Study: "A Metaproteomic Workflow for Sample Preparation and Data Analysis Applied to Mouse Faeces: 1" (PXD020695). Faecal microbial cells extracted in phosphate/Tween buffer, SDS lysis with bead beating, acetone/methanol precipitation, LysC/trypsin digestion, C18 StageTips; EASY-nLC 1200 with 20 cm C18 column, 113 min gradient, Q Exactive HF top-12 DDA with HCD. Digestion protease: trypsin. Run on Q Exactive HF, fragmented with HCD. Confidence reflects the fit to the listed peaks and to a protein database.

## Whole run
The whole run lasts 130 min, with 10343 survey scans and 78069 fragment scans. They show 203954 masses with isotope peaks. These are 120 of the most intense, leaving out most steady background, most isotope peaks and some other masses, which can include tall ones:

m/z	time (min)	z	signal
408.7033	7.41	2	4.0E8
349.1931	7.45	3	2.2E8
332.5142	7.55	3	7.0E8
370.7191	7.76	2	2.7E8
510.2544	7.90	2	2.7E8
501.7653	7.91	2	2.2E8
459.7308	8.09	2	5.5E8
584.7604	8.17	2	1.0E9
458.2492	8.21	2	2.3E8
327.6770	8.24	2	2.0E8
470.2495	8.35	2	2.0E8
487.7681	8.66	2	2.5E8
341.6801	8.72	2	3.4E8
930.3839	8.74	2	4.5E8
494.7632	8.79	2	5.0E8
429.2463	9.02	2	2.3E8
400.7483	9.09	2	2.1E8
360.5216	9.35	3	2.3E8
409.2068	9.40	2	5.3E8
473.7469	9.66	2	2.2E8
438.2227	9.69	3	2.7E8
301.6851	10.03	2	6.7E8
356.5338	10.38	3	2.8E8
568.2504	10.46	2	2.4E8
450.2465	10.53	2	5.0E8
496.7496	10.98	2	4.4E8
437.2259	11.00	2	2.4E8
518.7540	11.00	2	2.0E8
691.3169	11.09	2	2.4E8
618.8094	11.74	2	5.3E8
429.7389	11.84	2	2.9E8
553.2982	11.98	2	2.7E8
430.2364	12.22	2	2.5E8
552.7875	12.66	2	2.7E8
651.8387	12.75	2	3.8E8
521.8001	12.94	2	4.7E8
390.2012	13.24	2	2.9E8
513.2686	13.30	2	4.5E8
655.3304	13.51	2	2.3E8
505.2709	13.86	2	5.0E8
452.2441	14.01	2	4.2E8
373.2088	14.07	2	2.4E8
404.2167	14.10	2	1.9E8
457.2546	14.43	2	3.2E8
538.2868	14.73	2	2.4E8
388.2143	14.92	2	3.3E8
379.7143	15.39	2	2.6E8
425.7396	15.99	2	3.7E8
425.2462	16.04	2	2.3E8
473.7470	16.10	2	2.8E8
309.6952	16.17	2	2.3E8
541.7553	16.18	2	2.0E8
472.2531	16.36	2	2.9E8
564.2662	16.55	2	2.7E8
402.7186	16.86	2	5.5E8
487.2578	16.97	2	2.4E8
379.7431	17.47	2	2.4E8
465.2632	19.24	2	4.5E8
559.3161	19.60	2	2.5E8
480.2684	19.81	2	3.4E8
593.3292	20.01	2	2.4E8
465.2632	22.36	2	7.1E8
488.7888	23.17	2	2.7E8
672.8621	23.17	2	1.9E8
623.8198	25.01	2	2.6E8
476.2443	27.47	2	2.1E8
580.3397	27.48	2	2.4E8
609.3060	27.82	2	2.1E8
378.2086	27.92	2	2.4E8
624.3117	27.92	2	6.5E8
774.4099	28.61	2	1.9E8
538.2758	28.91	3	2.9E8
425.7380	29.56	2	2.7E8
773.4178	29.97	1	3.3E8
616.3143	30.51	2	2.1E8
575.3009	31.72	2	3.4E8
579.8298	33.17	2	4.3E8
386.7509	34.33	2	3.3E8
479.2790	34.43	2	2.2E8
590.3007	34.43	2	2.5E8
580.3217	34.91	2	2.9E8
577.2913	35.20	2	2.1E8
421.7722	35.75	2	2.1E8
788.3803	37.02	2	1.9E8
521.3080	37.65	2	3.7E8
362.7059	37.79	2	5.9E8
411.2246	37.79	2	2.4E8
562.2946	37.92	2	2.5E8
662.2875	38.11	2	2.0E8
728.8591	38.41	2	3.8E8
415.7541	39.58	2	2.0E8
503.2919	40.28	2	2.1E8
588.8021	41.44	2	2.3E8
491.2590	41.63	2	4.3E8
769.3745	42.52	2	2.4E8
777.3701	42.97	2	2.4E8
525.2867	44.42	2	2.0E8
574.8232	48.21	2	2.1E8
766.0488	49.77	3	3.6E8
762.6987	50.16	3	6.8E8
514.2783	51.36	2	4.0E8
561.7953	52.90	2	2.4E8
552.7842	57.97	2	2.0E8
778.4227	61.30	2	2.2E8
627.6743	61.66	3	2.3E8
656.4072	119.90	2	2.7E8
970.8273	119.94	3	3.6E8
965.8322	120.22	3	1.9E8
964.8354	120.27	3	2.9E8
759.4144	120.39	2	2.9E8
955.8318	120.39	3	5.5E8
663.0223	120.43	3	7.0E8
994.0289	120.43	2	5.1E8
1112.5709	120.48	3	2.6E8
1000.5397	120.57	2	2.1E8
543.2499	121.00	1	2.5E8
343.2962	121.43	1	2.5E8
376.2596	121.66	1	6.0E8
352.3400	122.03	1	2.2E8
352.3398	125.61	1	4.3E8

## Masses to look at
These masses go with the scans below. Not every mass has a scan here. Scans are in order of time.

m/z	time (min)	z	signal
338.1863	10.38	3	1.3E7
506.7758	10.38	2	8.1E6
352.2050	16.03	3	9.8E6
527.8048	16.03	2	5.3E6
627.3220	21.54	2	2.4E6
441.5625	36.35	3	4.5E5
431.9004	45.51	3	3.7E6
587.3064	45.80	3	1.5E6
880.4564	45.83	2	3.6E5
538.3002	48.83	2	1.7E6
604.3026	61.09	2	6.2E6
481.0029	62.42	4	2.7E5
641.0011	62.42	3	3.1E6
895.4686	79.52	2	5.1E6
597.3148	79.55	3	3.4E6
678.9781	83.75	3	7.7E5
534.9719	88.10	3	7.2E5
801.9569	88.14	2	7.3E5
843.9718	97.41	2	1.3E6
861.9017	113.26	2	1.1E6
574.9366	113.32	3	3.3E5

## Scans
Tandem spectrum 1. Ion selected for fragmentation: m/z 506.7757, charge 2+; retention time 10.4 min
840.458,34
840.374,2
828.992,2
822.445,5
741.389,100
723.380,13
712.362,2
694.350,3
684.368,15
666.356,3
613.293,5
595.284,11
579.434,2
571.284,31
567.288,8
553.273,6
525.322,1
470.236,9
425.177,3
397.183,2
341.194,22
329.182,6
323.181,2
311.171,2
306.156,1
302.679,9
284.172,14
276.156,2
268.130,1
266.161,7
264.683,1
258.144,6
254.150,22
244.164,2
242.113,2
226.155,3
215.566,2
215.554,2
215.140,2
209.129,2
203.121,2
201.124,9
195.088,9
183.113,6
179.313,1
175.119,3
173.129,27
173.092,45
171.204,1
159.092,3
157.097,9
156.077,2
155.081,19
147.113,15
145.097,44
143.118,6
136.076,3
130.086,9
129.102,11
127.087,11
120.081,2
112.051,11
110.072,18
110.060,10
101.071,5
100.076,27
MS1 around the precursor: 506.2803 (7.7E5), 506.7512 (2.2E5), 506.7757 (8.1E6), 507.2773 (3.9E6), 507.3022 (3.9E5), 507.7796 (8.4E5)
Interpretation: ATVGLTEGHK
Probability: 99%
Explained peaks: {"y7": 741.389, "b2": 173.092, "a2": 145.097, "y8": 840.458, "y5": 571.284, "internal TV-CO": 173.129, "b3-H2O": 254.150, "y3": 341.194, "b2-H2O": 155.081, "imm H": 110.072, "y6": 684.368, "y1": 147.113, "y2": 284.172, "y7-H2O": 723.380, "y1-H2O": 129.102, "internal TV": 201.124, "internal VG": 157.097, "y1-NH3": 130.086, "internal GH": 195.088, "y4": 470.236, "y2-H2O": 266.161, "b4": 329.182, "internal TVG": 258.144, "y5-H2O": 553.273, "internal TV-H2O": 183.113, "y8-H2O": 822.445, "y6-H2O": 666.356, "internal TEGH": 425.177, "internal LT": 215.140, "a3": 244.164, "y3-H2O": 323.181, "b4-H2O": 311.171}

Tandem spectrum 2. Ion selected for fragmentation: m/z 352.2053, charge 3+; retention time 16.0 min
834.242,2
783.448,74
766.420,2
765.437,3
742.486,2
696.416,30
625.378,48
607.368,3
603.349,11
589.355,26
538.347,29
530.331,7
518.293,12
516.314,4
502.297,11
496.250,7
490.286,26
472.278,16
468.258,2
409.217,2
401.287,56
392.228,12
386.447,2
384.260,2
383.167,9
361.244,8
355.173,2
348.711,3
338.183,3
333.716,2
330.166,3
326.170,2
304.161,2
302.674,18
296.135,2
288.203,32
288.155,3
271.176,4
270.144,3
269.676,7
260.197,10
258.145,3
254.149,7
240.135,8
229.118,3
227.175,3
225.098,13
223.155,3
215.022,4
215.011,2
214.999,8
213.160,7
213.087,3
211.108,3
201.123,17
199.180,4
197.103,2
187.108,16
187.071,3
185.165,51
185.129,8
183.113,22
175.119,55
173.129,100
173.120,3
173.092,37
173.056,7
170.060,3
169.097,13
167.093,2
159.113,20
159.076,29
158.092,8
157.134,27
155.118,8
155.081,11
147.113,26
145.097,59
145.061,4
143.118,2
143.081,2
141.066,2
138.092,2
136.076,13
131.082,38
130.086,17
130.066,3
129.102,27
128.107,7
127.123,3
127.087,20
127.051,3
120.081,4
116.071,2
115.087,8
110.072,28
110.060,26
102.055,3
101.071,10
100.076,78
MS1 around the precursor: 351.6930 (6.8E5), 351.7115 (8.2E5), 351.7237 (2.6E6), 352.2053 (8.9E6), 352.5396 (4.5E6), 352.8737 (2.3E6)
Interpretation: ATVSASHIIR
Probability: 99%
Explained peaks: {"y7": 783.448, "a2": 145.097, "y3": 401.287, "y1": 175.119, "y5": 625.378, "b2": 173.092, "y2": 288.203, "y6": 696.416, "y4": 538.347, "imm H": 110.072, "y7 2+": 392.228, "b2-H2O": 155.081, "internal SASH": 383.167, "internal VSA-H2O": 240.135, "y1-NH3": 158.092, "y4 2+": 269.676, "b3-H2O": 254.149, "y2-NH3": 271.176, "internal SHI": 338.183, "internal VSA": 258.145, "y5-H2O": 607.368, "y7-H2O": 765.437, "y6 2+": 348.711, "internal TVS-H2O": 270.144, "internal TVS": 288.155, "y7-NH3": 766.420, "internal ASHI": 409.217, "internal ASH": 296.135, "y3-NH3": 384.260}

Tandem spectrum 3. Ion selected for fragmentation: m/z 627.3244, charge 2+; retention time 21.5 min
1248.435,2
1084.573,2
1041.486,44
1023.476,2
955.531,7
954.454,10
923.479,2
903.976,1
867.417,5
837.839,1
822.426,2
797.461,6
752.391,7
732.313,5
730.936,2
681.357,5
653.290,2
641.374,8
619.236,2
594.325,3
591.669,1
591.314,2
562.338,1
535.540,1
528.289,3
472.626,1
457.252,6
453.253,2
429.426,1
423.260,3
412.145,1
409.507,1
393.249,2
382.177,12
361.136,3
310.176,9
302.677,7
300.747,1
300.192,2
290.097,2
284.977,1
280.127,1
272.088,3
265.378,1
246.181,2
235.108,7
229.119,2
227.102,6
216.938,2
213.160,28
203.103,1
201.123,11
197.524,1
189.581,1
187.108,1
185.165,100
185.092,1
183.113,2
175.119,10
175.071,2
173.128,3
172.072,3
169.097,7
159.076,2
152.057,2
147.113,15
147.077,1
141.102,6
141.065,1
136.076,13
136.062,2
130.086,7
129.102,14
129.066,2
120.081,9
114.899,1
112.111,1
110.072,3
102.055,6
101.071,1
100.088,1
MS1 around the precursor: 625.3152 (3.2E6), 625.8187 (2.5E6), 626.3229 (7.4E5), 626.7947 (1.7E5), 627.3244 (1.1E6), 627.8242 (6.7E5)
Interpretation: VISSDASGNIYK
Probability: 99%
Explained peaks: {"a2": 185.165, "y10": 1041.486, "b2": 213.160, "y1": 147.113, "y1-H2O": 129.102, "imm Y": 136.076, "internal IS": 201.123, "y9": 954.454, "y2": 310.176, "y1-NH3": 130.086, "y7": 752.391, "y6": 681.357, "y8": 867.417, "internal GN": 172.072, "internal IS-CO": 173.128, "y3": 423.260, "y5": 594.325, "internal SSDA": 361.136, "internal SSD-H2O": 272.088, "internal IS-H2O": 183.113, "y10-H2O": 1023.476, "internal SS": 175.071, "internal SSD": 290.097, "b3": 300.192, "internal AS": 159.076, "internal AS-H2O": 141.065, "internal SS-CO": 147.077}

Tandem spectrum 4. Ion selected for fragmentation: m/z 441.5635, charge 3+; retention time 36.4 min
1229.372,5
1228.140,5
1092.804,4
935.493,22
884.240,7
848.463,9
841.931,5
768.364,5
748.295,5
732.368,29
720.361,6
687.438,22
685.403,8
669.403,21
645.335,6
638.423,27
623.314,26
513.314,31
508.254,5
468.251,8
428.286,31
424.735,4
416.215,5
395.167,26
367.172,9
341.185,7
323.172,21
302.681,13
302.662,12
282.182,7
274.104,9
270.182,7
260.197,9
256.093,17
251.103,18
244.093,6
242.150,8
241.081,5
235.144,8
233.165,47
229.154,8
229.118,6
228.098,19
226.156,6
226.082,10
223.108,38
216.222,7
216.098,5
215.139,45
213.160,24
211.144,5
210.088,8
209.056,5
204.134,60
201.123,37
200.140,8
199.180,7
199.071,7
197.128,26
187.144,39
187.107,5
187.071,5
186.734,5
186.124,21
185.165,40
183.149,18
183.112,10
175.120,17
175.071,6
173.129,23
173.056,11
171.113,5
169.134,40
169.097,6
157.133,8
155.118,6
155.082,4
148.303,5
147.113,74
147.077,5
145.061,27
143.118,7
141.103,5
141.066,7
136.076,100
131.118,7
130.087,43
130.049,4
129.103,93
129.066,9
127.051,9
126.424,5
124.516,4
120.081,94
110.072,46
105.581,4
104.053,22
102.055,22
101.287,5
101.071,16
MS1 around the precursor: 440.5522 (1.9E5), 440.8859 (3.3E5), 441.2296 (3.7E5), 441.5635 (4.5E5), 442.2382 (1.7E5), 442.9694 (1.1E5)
Interpretation: DGTLSYLRPDGK selected as M+1
Probability: 99%
Explained peaks: {"imm Y": 136.076, "y1-H2O": 129.103, "y1": 147.113, "y2": 204.134, "y1-NH3": 130.087, "a2": 145.061, "y8": 935.493, "y2-H2O": 186.124, "b3-H2O": 256.093, "b2": 173.056, "y7": 848.463, "b3": 274.104, "y6": 685.403, "y8 2+": 468.251, "y4": 416.215, "y2-NH3": 187.107, "y7 2+": 424.735}

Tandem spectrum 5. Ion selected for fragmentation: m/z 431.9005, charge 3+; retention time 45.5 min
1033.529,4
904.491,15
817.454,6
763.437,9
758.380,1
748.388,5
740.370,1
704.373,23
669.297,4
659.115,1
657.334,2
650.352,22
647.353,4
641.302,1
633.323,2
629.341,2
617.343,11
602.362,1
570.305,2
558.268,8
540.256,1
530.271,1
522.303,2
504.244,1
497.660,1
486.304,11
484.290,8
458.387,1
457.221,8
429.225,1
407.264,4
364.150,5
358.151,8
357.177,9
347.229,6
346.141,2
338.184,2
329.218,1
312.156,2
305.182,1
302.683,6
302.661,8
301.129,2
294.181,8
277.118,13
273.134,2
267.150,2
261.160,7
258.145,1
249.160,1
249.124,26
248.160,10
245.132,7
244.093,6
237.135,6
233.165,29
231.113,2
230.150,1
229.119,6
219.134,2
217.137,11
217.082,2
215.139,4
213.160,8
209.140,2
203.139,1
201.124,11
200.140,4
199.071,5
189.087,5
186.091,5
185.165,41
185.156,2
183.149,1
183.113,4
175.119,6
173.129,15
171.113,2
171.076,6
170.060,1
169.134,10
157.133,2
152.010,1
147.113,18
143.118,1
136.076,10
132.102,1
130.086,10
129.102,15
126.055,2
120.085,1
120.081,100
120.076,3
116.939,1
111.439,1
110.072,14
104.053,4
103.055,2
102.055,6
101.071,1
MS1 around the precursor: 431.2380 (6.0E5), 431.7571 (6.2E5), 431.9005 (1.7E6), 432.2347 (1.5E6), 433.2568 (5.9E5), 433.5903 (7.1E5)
Interpretation: IFESLGYHVTK
Probability: 99%
Explained peaks: {"imm F": 120.081, "a2": 233.165, "y6": 704.373, "y1": 147.113, "y8": 904.491, "y1-H2O": 129.102, "imm H": 110.072, "y2": 248.160, "imm Y": 136.076, "y1-NH3": 130.086, "internal GYH": 358.151, "internal GYHV": 457.221, "y4": 484.290, "b2": 261.160, "imm E": 102.055, "y3": 347.229, "y7": 817.454, "internal FES": 364.150, "y5": 647.353, "y9": 1033.529, "internal FES-H2O": 346.141, "internal HVT": 338.184, "y2-H2O": 230.150, "y3-H2O": 329.218, "internal SLG": 258.145}

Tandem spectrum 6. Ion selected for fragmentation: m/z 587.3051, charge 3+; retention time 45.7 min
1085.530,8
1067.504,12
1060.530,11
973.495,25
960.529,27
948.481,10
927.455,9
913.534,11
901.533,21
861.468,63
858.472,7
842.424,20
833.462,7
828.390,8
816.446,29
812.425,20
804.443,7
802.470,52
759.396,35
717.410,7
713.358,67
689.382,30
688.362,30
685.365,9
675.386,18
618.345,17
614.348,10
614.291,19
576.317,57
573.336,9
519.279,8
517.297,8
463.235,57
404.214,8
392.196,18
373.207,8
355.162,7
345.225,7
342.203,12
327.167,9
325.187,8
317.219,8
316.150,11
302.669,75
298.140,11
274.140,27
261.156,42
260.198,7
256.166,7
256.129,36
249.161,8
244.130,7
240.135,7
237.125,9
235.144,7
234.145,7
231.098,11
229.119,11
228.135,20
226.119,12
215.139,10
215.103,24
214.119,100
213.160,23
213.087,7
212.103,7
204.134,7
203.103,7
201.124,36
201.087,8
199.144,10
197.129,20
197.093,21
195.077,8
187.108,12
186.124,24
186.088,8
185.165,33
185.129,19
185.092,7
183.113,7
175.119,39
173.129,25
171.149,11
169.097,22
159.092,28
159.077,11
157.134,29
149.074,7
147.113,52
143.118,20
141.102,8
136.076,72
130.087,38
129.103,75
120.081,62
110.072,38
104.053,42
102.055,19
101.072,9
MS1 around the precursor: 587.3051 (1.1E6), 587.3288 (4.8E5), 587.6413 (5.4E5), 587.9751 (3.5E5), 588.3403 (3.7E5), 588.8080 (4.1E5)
Interpretation: VNDREVVDGTVIAMNK
Probability: 99%
Explained peaks: {"b2": 214.119, "y1-H2O": 129.103, "b6": 713.358, "y5": 576.317, "y4": 463.235, "y1": 147.113, "y2": 261.156, "imm M": 104.053, "y1-NH3": 130.087, "a2": 186.124, "b2-NH3": 197.093, "b7": 812.425, "imm E": 102.055, "b5": 614.291, "y6": 675.386, "y3": 392.196, "b10-H2O": 1067.504, "y9": 948.481, "b8": 927.455, "a6": 685.365, "b10": 1085.530, "y8": 833.462, "y2-NH3": 244.130}

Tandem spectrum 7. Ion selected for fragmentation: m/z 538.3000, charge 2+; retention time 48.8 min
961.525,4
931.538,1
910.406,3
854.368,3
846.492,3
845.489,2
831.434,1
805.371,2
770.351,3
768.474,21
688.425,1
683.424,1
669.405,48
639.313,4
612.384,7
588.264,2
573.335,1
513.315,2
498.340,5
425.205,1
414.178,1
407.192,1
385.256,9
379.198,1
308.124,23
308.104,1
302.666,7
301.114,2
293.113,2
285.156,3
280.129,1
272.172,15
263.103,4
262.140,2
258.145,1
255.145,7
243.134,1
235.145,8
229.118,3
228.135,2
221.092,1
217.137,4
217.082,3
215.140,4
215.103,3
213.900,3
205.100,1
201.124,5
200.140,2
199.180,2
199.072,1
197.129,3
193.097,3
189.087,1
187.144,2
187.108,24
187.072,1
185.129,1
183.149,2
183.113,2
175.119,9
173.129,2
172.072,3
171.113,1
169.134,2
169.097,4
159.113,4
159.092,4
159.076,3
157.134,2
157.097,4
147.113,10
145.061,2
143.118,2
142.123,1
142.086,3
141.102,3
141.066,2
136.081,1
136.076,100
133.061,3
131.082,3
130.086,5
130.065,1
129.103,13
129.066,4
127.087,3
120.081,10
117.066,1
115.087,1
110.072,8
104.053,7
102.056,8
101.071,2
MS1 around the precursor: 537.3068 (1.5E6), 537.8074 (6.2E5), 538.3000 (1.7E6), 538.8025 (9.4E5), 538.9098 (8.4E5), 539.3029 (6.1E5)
Interpretation: SGYVGNIIPR
Probability: 99%
Explained peaks: {"imm Y": 136.076, "y6": 669.405, "b3": 308.124, "y7": 768.474, "y2": 272.172, "internal VG-CO": 129.103, "y1": 175.119, "y3": 385.256, "y2-NH3": 255.145, "y5": 612.384, "y4": 498.340, "internal VG": 157.097, "internal GNI": 285.156, "internal GN": 172.072, "internal GY-CO": 193.097, "internal NI": 228.135, "b2": 145.061, "internal NI-CO": 200.140, "y8": 931.538, "internal GY": 221.092, "b4": 407.192, "a4": 379.198, "a3": 280.129, "a2": 117.066}

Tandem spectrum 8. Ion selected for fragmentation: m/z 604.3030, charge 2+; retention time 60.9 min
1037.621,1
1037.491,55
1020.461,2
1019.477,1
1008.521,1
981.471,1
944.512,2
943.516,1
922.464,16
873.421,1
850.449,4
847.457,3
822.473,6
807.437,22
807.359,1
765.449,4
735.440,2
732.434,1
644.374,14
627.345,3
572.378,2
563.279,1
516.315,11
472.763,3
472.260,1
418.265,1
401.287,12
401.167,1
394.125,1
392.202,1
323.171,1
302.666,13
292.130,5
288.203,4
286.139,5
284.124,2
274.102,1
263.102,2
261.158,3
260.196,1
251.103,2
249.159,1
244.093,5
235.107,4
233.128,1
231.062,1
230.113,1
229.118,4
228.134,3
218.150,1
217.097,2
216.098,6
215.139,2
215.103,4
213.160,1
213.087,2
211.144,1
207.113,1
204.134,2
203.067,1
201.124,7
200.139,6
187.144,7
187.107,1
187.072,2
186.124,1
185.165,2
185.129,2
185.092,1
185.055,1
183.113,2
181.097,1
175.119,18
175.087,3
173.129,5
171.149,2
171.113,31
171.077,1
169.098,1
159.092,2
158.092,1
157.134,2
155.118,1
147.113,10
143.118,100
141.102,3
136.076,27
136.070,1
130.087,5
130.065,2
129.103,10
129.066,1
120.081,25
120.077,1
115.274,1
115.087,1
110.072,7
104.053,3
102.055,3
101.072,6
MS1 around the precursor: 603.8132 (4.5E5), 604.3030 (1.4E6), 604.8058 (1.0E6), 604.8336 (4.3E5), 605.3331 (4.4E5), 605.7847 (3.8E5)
Interpretation: AVDDYQDLLR
Probability: 99%
Explained peaks: {"a2": 143.118, "y8": 1037.491, "b2": 171.113, "imm Y": 136.076, "y6": 807.437, "y1": 175.119, "y7": 922.464, "y5": 644.374, "y3": 401.287, "y4": 516.315, "internal DL-CO": 201.124, "internal QD-CO": 216.098, "imm Q": 101.072, "internal YQ": 292.130, "internal QD": 244.093, "b3": 286.139, "internal DL": 229.118, "y2": 288.203, "internal VD": 215.103, "y5-NH3": 627.345, "y8-NH3": 1020.461, "y1-NH3": 158.092, "internal DD-CO": 203.067, "internal DD": 231.062, "b4": 401.167, "internal VD-CO": 187.107, "internal DDY": 394.125, "y8-H2O": 1019.477}

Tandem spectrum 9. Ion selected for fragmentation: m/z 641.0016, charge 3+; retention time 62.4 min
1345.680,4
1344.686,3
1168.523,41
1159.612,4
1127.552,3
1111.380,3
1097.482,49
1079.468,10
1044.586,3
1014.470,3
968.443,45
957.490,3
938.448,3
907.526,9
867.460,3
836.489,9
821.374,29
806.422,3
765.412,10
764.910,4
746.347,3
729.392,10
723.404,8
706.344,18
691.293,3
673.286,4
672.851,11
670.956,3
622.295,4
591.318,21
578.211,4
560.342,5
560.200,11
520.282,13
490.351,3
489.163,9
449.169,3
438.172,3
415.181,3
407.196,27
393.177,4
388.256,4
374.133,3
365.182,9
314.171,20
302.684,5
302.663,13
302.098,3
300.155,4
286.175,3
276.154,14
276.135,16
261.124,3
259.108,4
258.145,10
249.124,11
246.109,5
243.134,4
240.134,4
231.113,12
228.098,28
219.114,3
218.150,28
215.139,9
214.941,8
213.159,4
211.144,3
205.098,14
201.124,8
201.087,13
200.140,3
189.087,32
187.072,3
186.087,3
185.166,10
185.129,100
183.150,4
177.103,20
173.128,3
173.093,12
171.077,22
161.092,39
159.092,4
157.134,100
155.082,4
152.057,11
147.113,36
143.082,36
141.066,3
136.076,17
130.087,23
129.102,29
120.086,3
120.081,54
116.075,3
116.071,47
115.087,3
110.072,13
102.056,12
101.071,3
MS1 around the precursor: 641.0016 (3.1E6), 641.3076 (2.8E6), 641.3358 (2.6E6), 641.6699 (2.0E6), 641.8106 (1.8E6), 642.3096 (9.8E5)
Interpretation: STGFAIGQDHAIYTAGIAK
Probability: 99%
Explained peaks: {"imm F": 120.081, "a2": 161.092, "y1": 147.113, "b2": 189.087, "y1-H2O": 129.102, "b3-H2O": 228.098, "y2": 218.150, "y1-NH3": 130.087, "b2-H2O": 171.077, "imm Y": 136.076, "internal GFA": 276.135, "imm H": 110.072, "y13 2+": 672.851, "y14 2+": 729.392, "y8": 836.489, "a4": 365.182, "y9": 907.526, "y7": 723.404, "y2-NH3": 201.124, "y6": 560.342, "b3": 246.109, "b4": 393.177, "y4": 388.256, "y15 2+": 764.910, "y13 13C": 1345.680, "y11": 1159.612, "y2-H2O": 200.140, "y10": 1044.586, "y13": 1344.686, "b10": 1014.470, "imm Q": 101.071, "internal GQDH": 438.172}
Likely interfering peptide: IAEFDDALMEK/2 at m/z 641.31, with b2 185.129, y2 276.154, b3 314.171, y3 407.196, y4 520.282, y5 591.318, b6 691.293, y6 706.344, y7 821.374, y8 968.443, y9 1097.482, y10 1168.523

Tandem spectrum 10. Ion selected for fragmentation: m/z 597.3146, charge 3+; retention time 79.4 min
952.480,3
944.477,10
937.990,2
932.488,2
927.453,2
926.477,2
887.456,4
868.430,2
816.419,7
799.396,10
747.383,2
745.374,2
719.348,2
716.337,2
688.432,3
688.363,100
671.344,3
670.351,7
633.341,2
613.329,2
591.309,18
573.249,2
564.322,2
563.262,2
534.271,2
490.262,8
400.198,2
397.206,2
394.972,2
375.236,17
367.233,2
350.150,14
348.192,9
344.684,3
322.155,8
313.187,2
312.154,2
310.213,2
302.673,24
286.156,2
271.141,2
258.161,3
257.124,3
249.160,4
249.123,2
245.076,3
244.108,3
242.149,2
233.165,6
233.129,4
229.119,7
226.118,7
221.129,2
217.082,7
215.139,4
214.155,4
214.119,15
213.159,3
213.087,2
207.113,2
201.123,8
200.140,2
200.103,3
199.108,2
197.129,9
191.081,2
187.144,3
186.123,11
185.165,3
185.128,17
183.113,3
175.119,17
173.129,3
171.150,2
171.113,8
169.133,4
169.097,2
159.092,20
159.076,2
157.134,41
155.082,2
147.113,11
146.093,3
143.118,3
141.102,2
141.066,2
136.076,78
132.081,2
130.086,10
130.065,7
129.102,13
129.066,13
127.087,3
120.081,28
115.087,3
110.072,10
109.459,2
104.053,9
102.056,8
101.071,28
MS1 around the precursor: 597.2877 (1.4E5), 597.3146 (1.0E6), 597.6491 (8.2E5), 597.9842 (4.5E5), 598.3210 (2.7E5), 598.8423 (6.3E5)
Interpretation: ALYWVNVGAQPTDTVR
Probability: 99%
Explained peaks: {"y6": 688.363, "imm Y": 136.076, "a2": 157.134, "imm Q": 101.071, "imm W": 159.092, "y5": 591.309, "y3": 375.236, "y1": 175.119, "b2": 185.128, "internal VN": 214.119, "internal YW": 350.150, "internal GA": 129.066, "internal VN-CO": 186.123, "y9": 944.477, "y7-NH3": 799.396, "b3": 348.192, "internal YW-CO": 322.155, "internal TV": 201.123, "internal PT-CO": 171.113, "y4": 490.262, "internal QP": 226.118, "internal TD": 217.082, "y6-H2O": 670.351, "y7": 816.419, "y8": 887.456, "internal TV-H2O": 183.113, "y6 2+": 344.684, "internal AQ": 200.103, "internal GAQ": 257.124, "internal WV-CO": 258.161, "internal TV-CO": 173.129, "internal VNV": 313.187, "internal NVG": 271.141, "internal YWVN": 563.262, "b6": 747.383, "y9-NH3": 927.453, "internal PT": 199.108, "y9-H2O": 926.477, "internal WV": 286.156, "b4": 534.271, "b5": 633.341, "y7-NH3 2+": 400.198}

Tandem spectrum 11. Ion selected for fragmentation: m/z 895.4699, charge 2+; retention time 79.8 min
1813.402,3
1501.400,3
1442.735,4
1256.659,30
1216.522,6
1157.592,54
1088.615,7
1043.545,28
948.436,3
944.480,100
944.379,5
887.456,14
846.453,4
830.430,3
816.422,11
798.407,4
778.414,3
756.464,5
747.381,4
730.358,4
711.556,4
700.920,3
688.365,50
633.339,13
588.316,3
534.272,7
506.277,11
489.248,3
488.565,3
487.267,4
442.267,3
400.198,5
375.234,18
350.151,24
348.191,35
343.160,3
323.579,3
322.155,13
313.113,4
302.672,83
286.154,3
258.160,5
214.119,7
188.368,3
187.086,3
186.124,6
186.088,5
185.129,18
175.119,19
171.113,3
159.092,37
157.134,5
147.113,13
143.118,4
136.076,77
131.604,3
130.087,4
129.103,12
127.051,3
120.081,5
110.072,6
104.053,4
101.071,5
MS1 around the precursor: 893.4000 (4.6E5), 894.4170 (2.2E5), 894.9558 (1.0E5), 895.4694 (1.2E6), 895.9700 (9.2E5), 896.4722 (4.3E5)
Same neutral mass as scan 10, in a different charge state and at about the same time. Shared peaks include that scan's b5, b6, y1, y3, y6, y7, y8 and y9.
Interpretation: ALYWVNVGAQPTDTVR
Probability: 99%
Explained peaks: {"y9": 944.480, "imm Y": 136.076, "y11": 1157.592, "y6": 688.365, "imm W": 159.092, "b3": 348.191, "y12": 1256.659, "y10": 1043.545, "internal YW": 350.151, "y1": 175.119, "b2": 185.129, "y3": 375.234, "y8": 887.456, "internal YW-CO": 322.155, "b5": 633.339, "a4": 506.277, "y7": 816.422, "internal VN": 214.119, "b4": 534.272, "internal VN-CO": 186.124, "internal WVN": 400.198, "a2": 157.134, "imm Q": 101.071, "internal WV-CO": 258.160, "y7-H2O": 798.407, "b7": 846.453, "y13": 1442.735, "b6": 747.381, "b6-NH3": 730.358, "internal WV": 286.154}

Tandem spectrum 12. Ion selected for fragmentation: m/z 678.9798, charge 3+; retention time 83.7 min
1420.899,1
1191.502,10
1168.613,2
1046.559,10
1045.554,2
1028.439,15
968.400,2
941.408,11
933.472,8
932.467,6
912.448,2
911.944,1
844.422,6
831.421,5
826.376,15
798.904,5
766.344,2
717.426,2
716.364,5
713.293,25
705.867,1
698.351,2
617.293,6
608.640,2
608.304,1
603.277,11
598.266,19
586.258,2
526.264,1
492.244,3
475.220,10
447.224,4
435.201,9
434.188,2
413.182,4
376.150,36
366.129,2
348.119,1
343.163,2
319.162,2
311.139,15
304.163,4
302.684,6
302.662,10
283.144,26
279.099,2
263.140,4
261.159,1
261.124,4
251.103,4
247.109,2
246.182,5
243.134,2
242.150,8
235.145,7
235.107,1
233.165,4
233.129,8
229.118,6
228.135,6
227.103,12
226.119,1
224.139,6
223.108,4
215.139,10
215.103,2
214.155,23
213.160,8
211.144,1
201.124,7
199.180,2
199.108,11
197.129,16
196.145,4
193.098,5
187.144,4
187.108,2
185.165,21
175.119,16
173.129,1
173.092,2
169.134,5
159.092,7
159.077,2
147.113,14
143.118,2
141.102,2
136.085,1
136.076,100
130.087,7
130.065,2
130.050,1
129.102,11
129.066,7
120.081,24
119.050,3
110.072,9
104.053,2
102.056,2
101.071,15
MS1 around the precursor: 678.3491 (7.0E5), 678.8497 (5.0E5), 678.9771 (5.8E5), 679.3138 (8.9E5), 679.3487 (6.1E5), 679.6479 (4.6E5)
Interpretation: QIPYDVQYSDIDYMER
Probability: 99%
Explained peaks: {"imm Y": 136.076, "internal PYD": 376.150, "y5": 713.293, "a2": 214.155, "y4": 598.266, "y1": 175.119, "a1": 101.071, "y6": 826.376, "y8": 1028.439, "y7": 941.408, "internal PYDVQ": 603.277, "internal PYDV": 475.220, "y9": 1191.502, "y3": 435.201, "b2": 242.150, "b5": 617.293, "b7": 844.422, "b2-H2O": 224.139, "b6": 716.364, "y2": 304.163, "internal YSD": 366.129, "imm E": 102.056, "b6-H2O": 698.351, "internal DVQ": 343.163, "imm M": 104.053, "internal PYDVQY": 766.344, "internal YSD-H2O": 348.119}

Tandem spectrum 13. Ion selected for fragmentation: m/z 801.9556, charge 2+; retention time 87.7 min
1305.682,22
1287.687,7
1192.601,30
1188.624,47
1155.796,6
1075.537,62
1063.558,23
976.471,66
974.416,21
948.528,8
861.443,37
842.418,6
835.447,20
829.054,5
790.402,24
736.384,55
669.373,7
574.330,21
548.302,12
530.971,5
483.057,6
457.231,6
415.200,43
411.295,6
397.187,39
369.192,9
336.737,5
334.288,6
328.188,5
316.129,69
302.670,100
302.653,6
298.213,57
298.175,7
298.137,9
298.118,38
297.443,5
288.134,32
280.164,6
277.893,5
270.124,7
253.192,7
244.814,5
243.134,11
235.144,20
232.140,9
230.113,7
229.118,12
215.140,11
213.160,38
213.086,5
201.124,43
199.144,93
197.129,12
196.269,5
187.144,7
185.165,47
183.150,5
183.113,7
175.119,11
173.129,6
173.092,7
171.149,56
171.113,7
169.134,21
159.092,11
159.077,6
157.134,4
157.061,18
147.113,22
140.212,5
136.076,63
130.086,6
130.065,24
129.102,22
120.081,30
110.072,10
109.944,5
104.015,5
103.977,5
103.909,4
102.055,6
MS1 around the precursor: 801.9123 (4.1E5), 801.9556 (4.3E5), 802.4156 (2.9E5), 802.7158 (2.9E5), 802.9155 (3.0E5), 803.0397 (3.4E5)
Interpretation: VVVIEDLVSTGGSSLK
Probability: 99%
Explained peaks: {"b2": 199.144, "b3": 298.213, "a2": 171.149, "y8": 736.384, "y12": 1192.601, "y11": 1063.558, "y1-H2O": 129.102, "y1": 147.113, "y13": 1305.682, "y9": 835.447, "y6": 548.302, "y10": 948.528, "y13-H2O": 1287.687, "imm E": 102.055, "y1-NH3": 130.086, "internal VIED": 457.231, "b4": 411.295, "internal DLV": 328.188}
Likely interfering peptide: EWVIVDATDQTLGR/2 at m/z 801.91, with y1 175.119, y2 232.140, b2 316.129, y5 574.330, y7 790.402, y8 861.443, y9 976.471, y10 1075.537, y11 1188.624

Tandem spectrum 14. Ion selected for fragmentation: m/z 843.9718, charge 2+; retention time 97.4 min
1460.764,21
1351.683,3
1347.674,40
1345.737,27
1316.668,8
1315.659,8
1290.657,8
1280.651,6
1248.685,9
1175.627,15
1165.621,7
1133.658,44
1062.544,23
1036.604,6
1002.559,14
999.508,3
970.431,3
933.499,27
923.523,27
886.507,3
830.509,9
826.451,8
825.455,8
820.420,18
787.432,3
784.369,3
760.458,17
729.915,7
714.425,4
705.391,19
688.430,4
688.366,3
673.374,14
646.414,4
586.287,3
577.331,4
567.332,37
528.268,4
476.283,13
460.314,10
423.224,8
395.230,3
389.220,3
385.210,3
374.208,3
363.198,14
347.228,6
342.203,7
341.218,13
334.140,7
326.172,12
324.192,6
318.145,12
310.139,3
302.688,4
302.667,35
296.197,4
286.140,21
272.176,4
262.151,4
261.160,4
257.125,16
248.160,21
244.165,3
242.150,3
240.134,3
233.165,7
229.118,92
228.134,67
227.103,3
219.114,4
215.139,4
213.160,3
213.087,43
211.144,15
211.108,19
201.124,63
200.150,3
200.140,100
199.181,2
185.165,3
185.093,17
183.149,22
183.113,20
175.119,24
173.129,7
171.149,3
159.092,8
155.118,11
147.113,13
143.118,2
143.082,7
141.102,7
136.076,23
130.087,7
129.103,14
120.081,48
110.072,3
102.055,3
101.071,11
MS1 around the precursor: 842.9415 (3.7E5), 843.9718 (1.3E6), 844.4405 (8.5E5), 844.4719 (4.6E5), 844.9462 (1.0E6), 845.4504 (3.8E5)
Interpretation: EVLPDPLYNSVLVTK
Probability: 99%
Explained peaks: {"b2": 229.118, "a2": 201.124, "y10": 1133.658, "y10 2+": 567.332, "y8": 923.523, "y12": 1345.737, "imm Y": 136.076, "y2": 248.160, "b2-H2O": 211.108, "y7": 760.458, "y12 2+": 673.374, "y1-H2O": 129.103, "y1": 147.113, "internal LPD": 326.172, "y4": 460.314, "y11": 1248.685, "internal LPDP": 423.224, "b3": 342.203, "y1-NH3": 130.087, "y13 2+": 729.915, "b3-H2O": 324.192, "y9": 1036.604, "y3": 347.228, "y6": 646.414, "a1": 102.055, "internal PDP": 310.139, "internal PDPLY": 586.287, "internal PLY": 374.208}

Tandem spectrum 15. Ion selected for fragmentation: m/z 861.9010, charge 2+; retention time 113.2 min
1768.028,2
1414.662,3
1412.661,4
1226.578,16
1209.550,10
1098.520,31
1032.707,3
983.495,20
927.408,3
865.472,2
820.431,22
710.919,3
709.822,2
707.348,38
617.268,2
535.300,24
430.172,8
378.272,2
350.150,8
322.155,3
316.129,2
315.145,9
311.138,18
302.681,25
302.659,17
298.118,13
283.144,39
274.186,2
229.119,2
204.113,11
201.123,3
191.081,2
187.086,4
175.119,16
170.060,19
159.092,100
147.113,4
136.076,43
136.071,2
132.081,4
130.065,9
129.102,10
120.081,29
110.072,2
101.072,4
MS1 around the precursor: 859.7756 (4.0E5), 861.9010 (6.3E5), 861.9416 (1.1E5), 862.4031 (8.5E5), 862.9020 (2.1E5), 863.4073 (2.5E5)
Interpretation: FYWQDYLGDNFVR
Probability: 99%
Explained peaks: {"imm W": 159.092, "imm Y": 136.076, "a2": 283.144, "y6": 707.348, "y9": 1098.520, "imm F": 120.081, "y4": 535.300, "y7": 820.431, "y8": 983.495, "b2": 311.138, "y1": 175.119, "y10": 1226.578, "y10-NH3": 1209.550, "internal WQ": 315.145, "internal WQD": 430.172, "internal YW": 350.150, "y11": 1412.661, "imm Q": 101.072, "internal YW-CO": 322.155, "y2": 274.186}

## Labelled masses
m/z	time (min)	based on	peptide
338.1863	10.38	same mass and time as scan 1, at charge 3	ATVGLTEGHK
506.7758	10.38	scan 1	ATVGLTEGHK
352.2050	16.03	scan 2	ATVSASHIIR
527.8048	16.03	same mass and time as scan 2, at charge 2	ATVSASHIIR
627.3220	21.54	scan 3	VISSDASGNIYK
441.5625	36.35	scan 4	DGTLSYLRPDGK selected as M+1
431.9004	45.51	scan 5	IFESLGYHVTK
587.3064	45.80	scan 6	VNDREVVDGTVIAMNK
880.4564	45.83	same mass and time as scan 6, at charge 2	VNDREVVDGTVIAMNK
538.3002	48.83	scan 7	SGYVGNIIPR
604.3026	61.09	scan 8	AVDDYQDLLR
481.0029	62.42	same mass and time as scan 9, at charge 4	STGFAIGQDHAIYTAGIAK
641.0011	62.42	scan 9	STGFAIGQDHAIYTAGIAK
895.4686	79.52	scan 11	ALYWVNVGAQPTDTVR
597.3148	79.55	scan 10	ALYWVNVGAQPTDTVR
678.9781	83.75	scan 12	QIPYDVQYSDIDYMER
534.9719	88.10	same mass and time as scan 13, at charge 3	VVVIEDLVSTGGSSLK
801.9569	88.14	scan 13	VVVIEDLVSTGGSSLK
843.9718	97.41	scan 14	EVLPDPLYNSVLVTK
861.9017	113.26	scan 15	FYWQDYLGDNFVR
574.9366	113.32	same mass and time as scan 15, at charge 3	FYWQDYLGDNFVR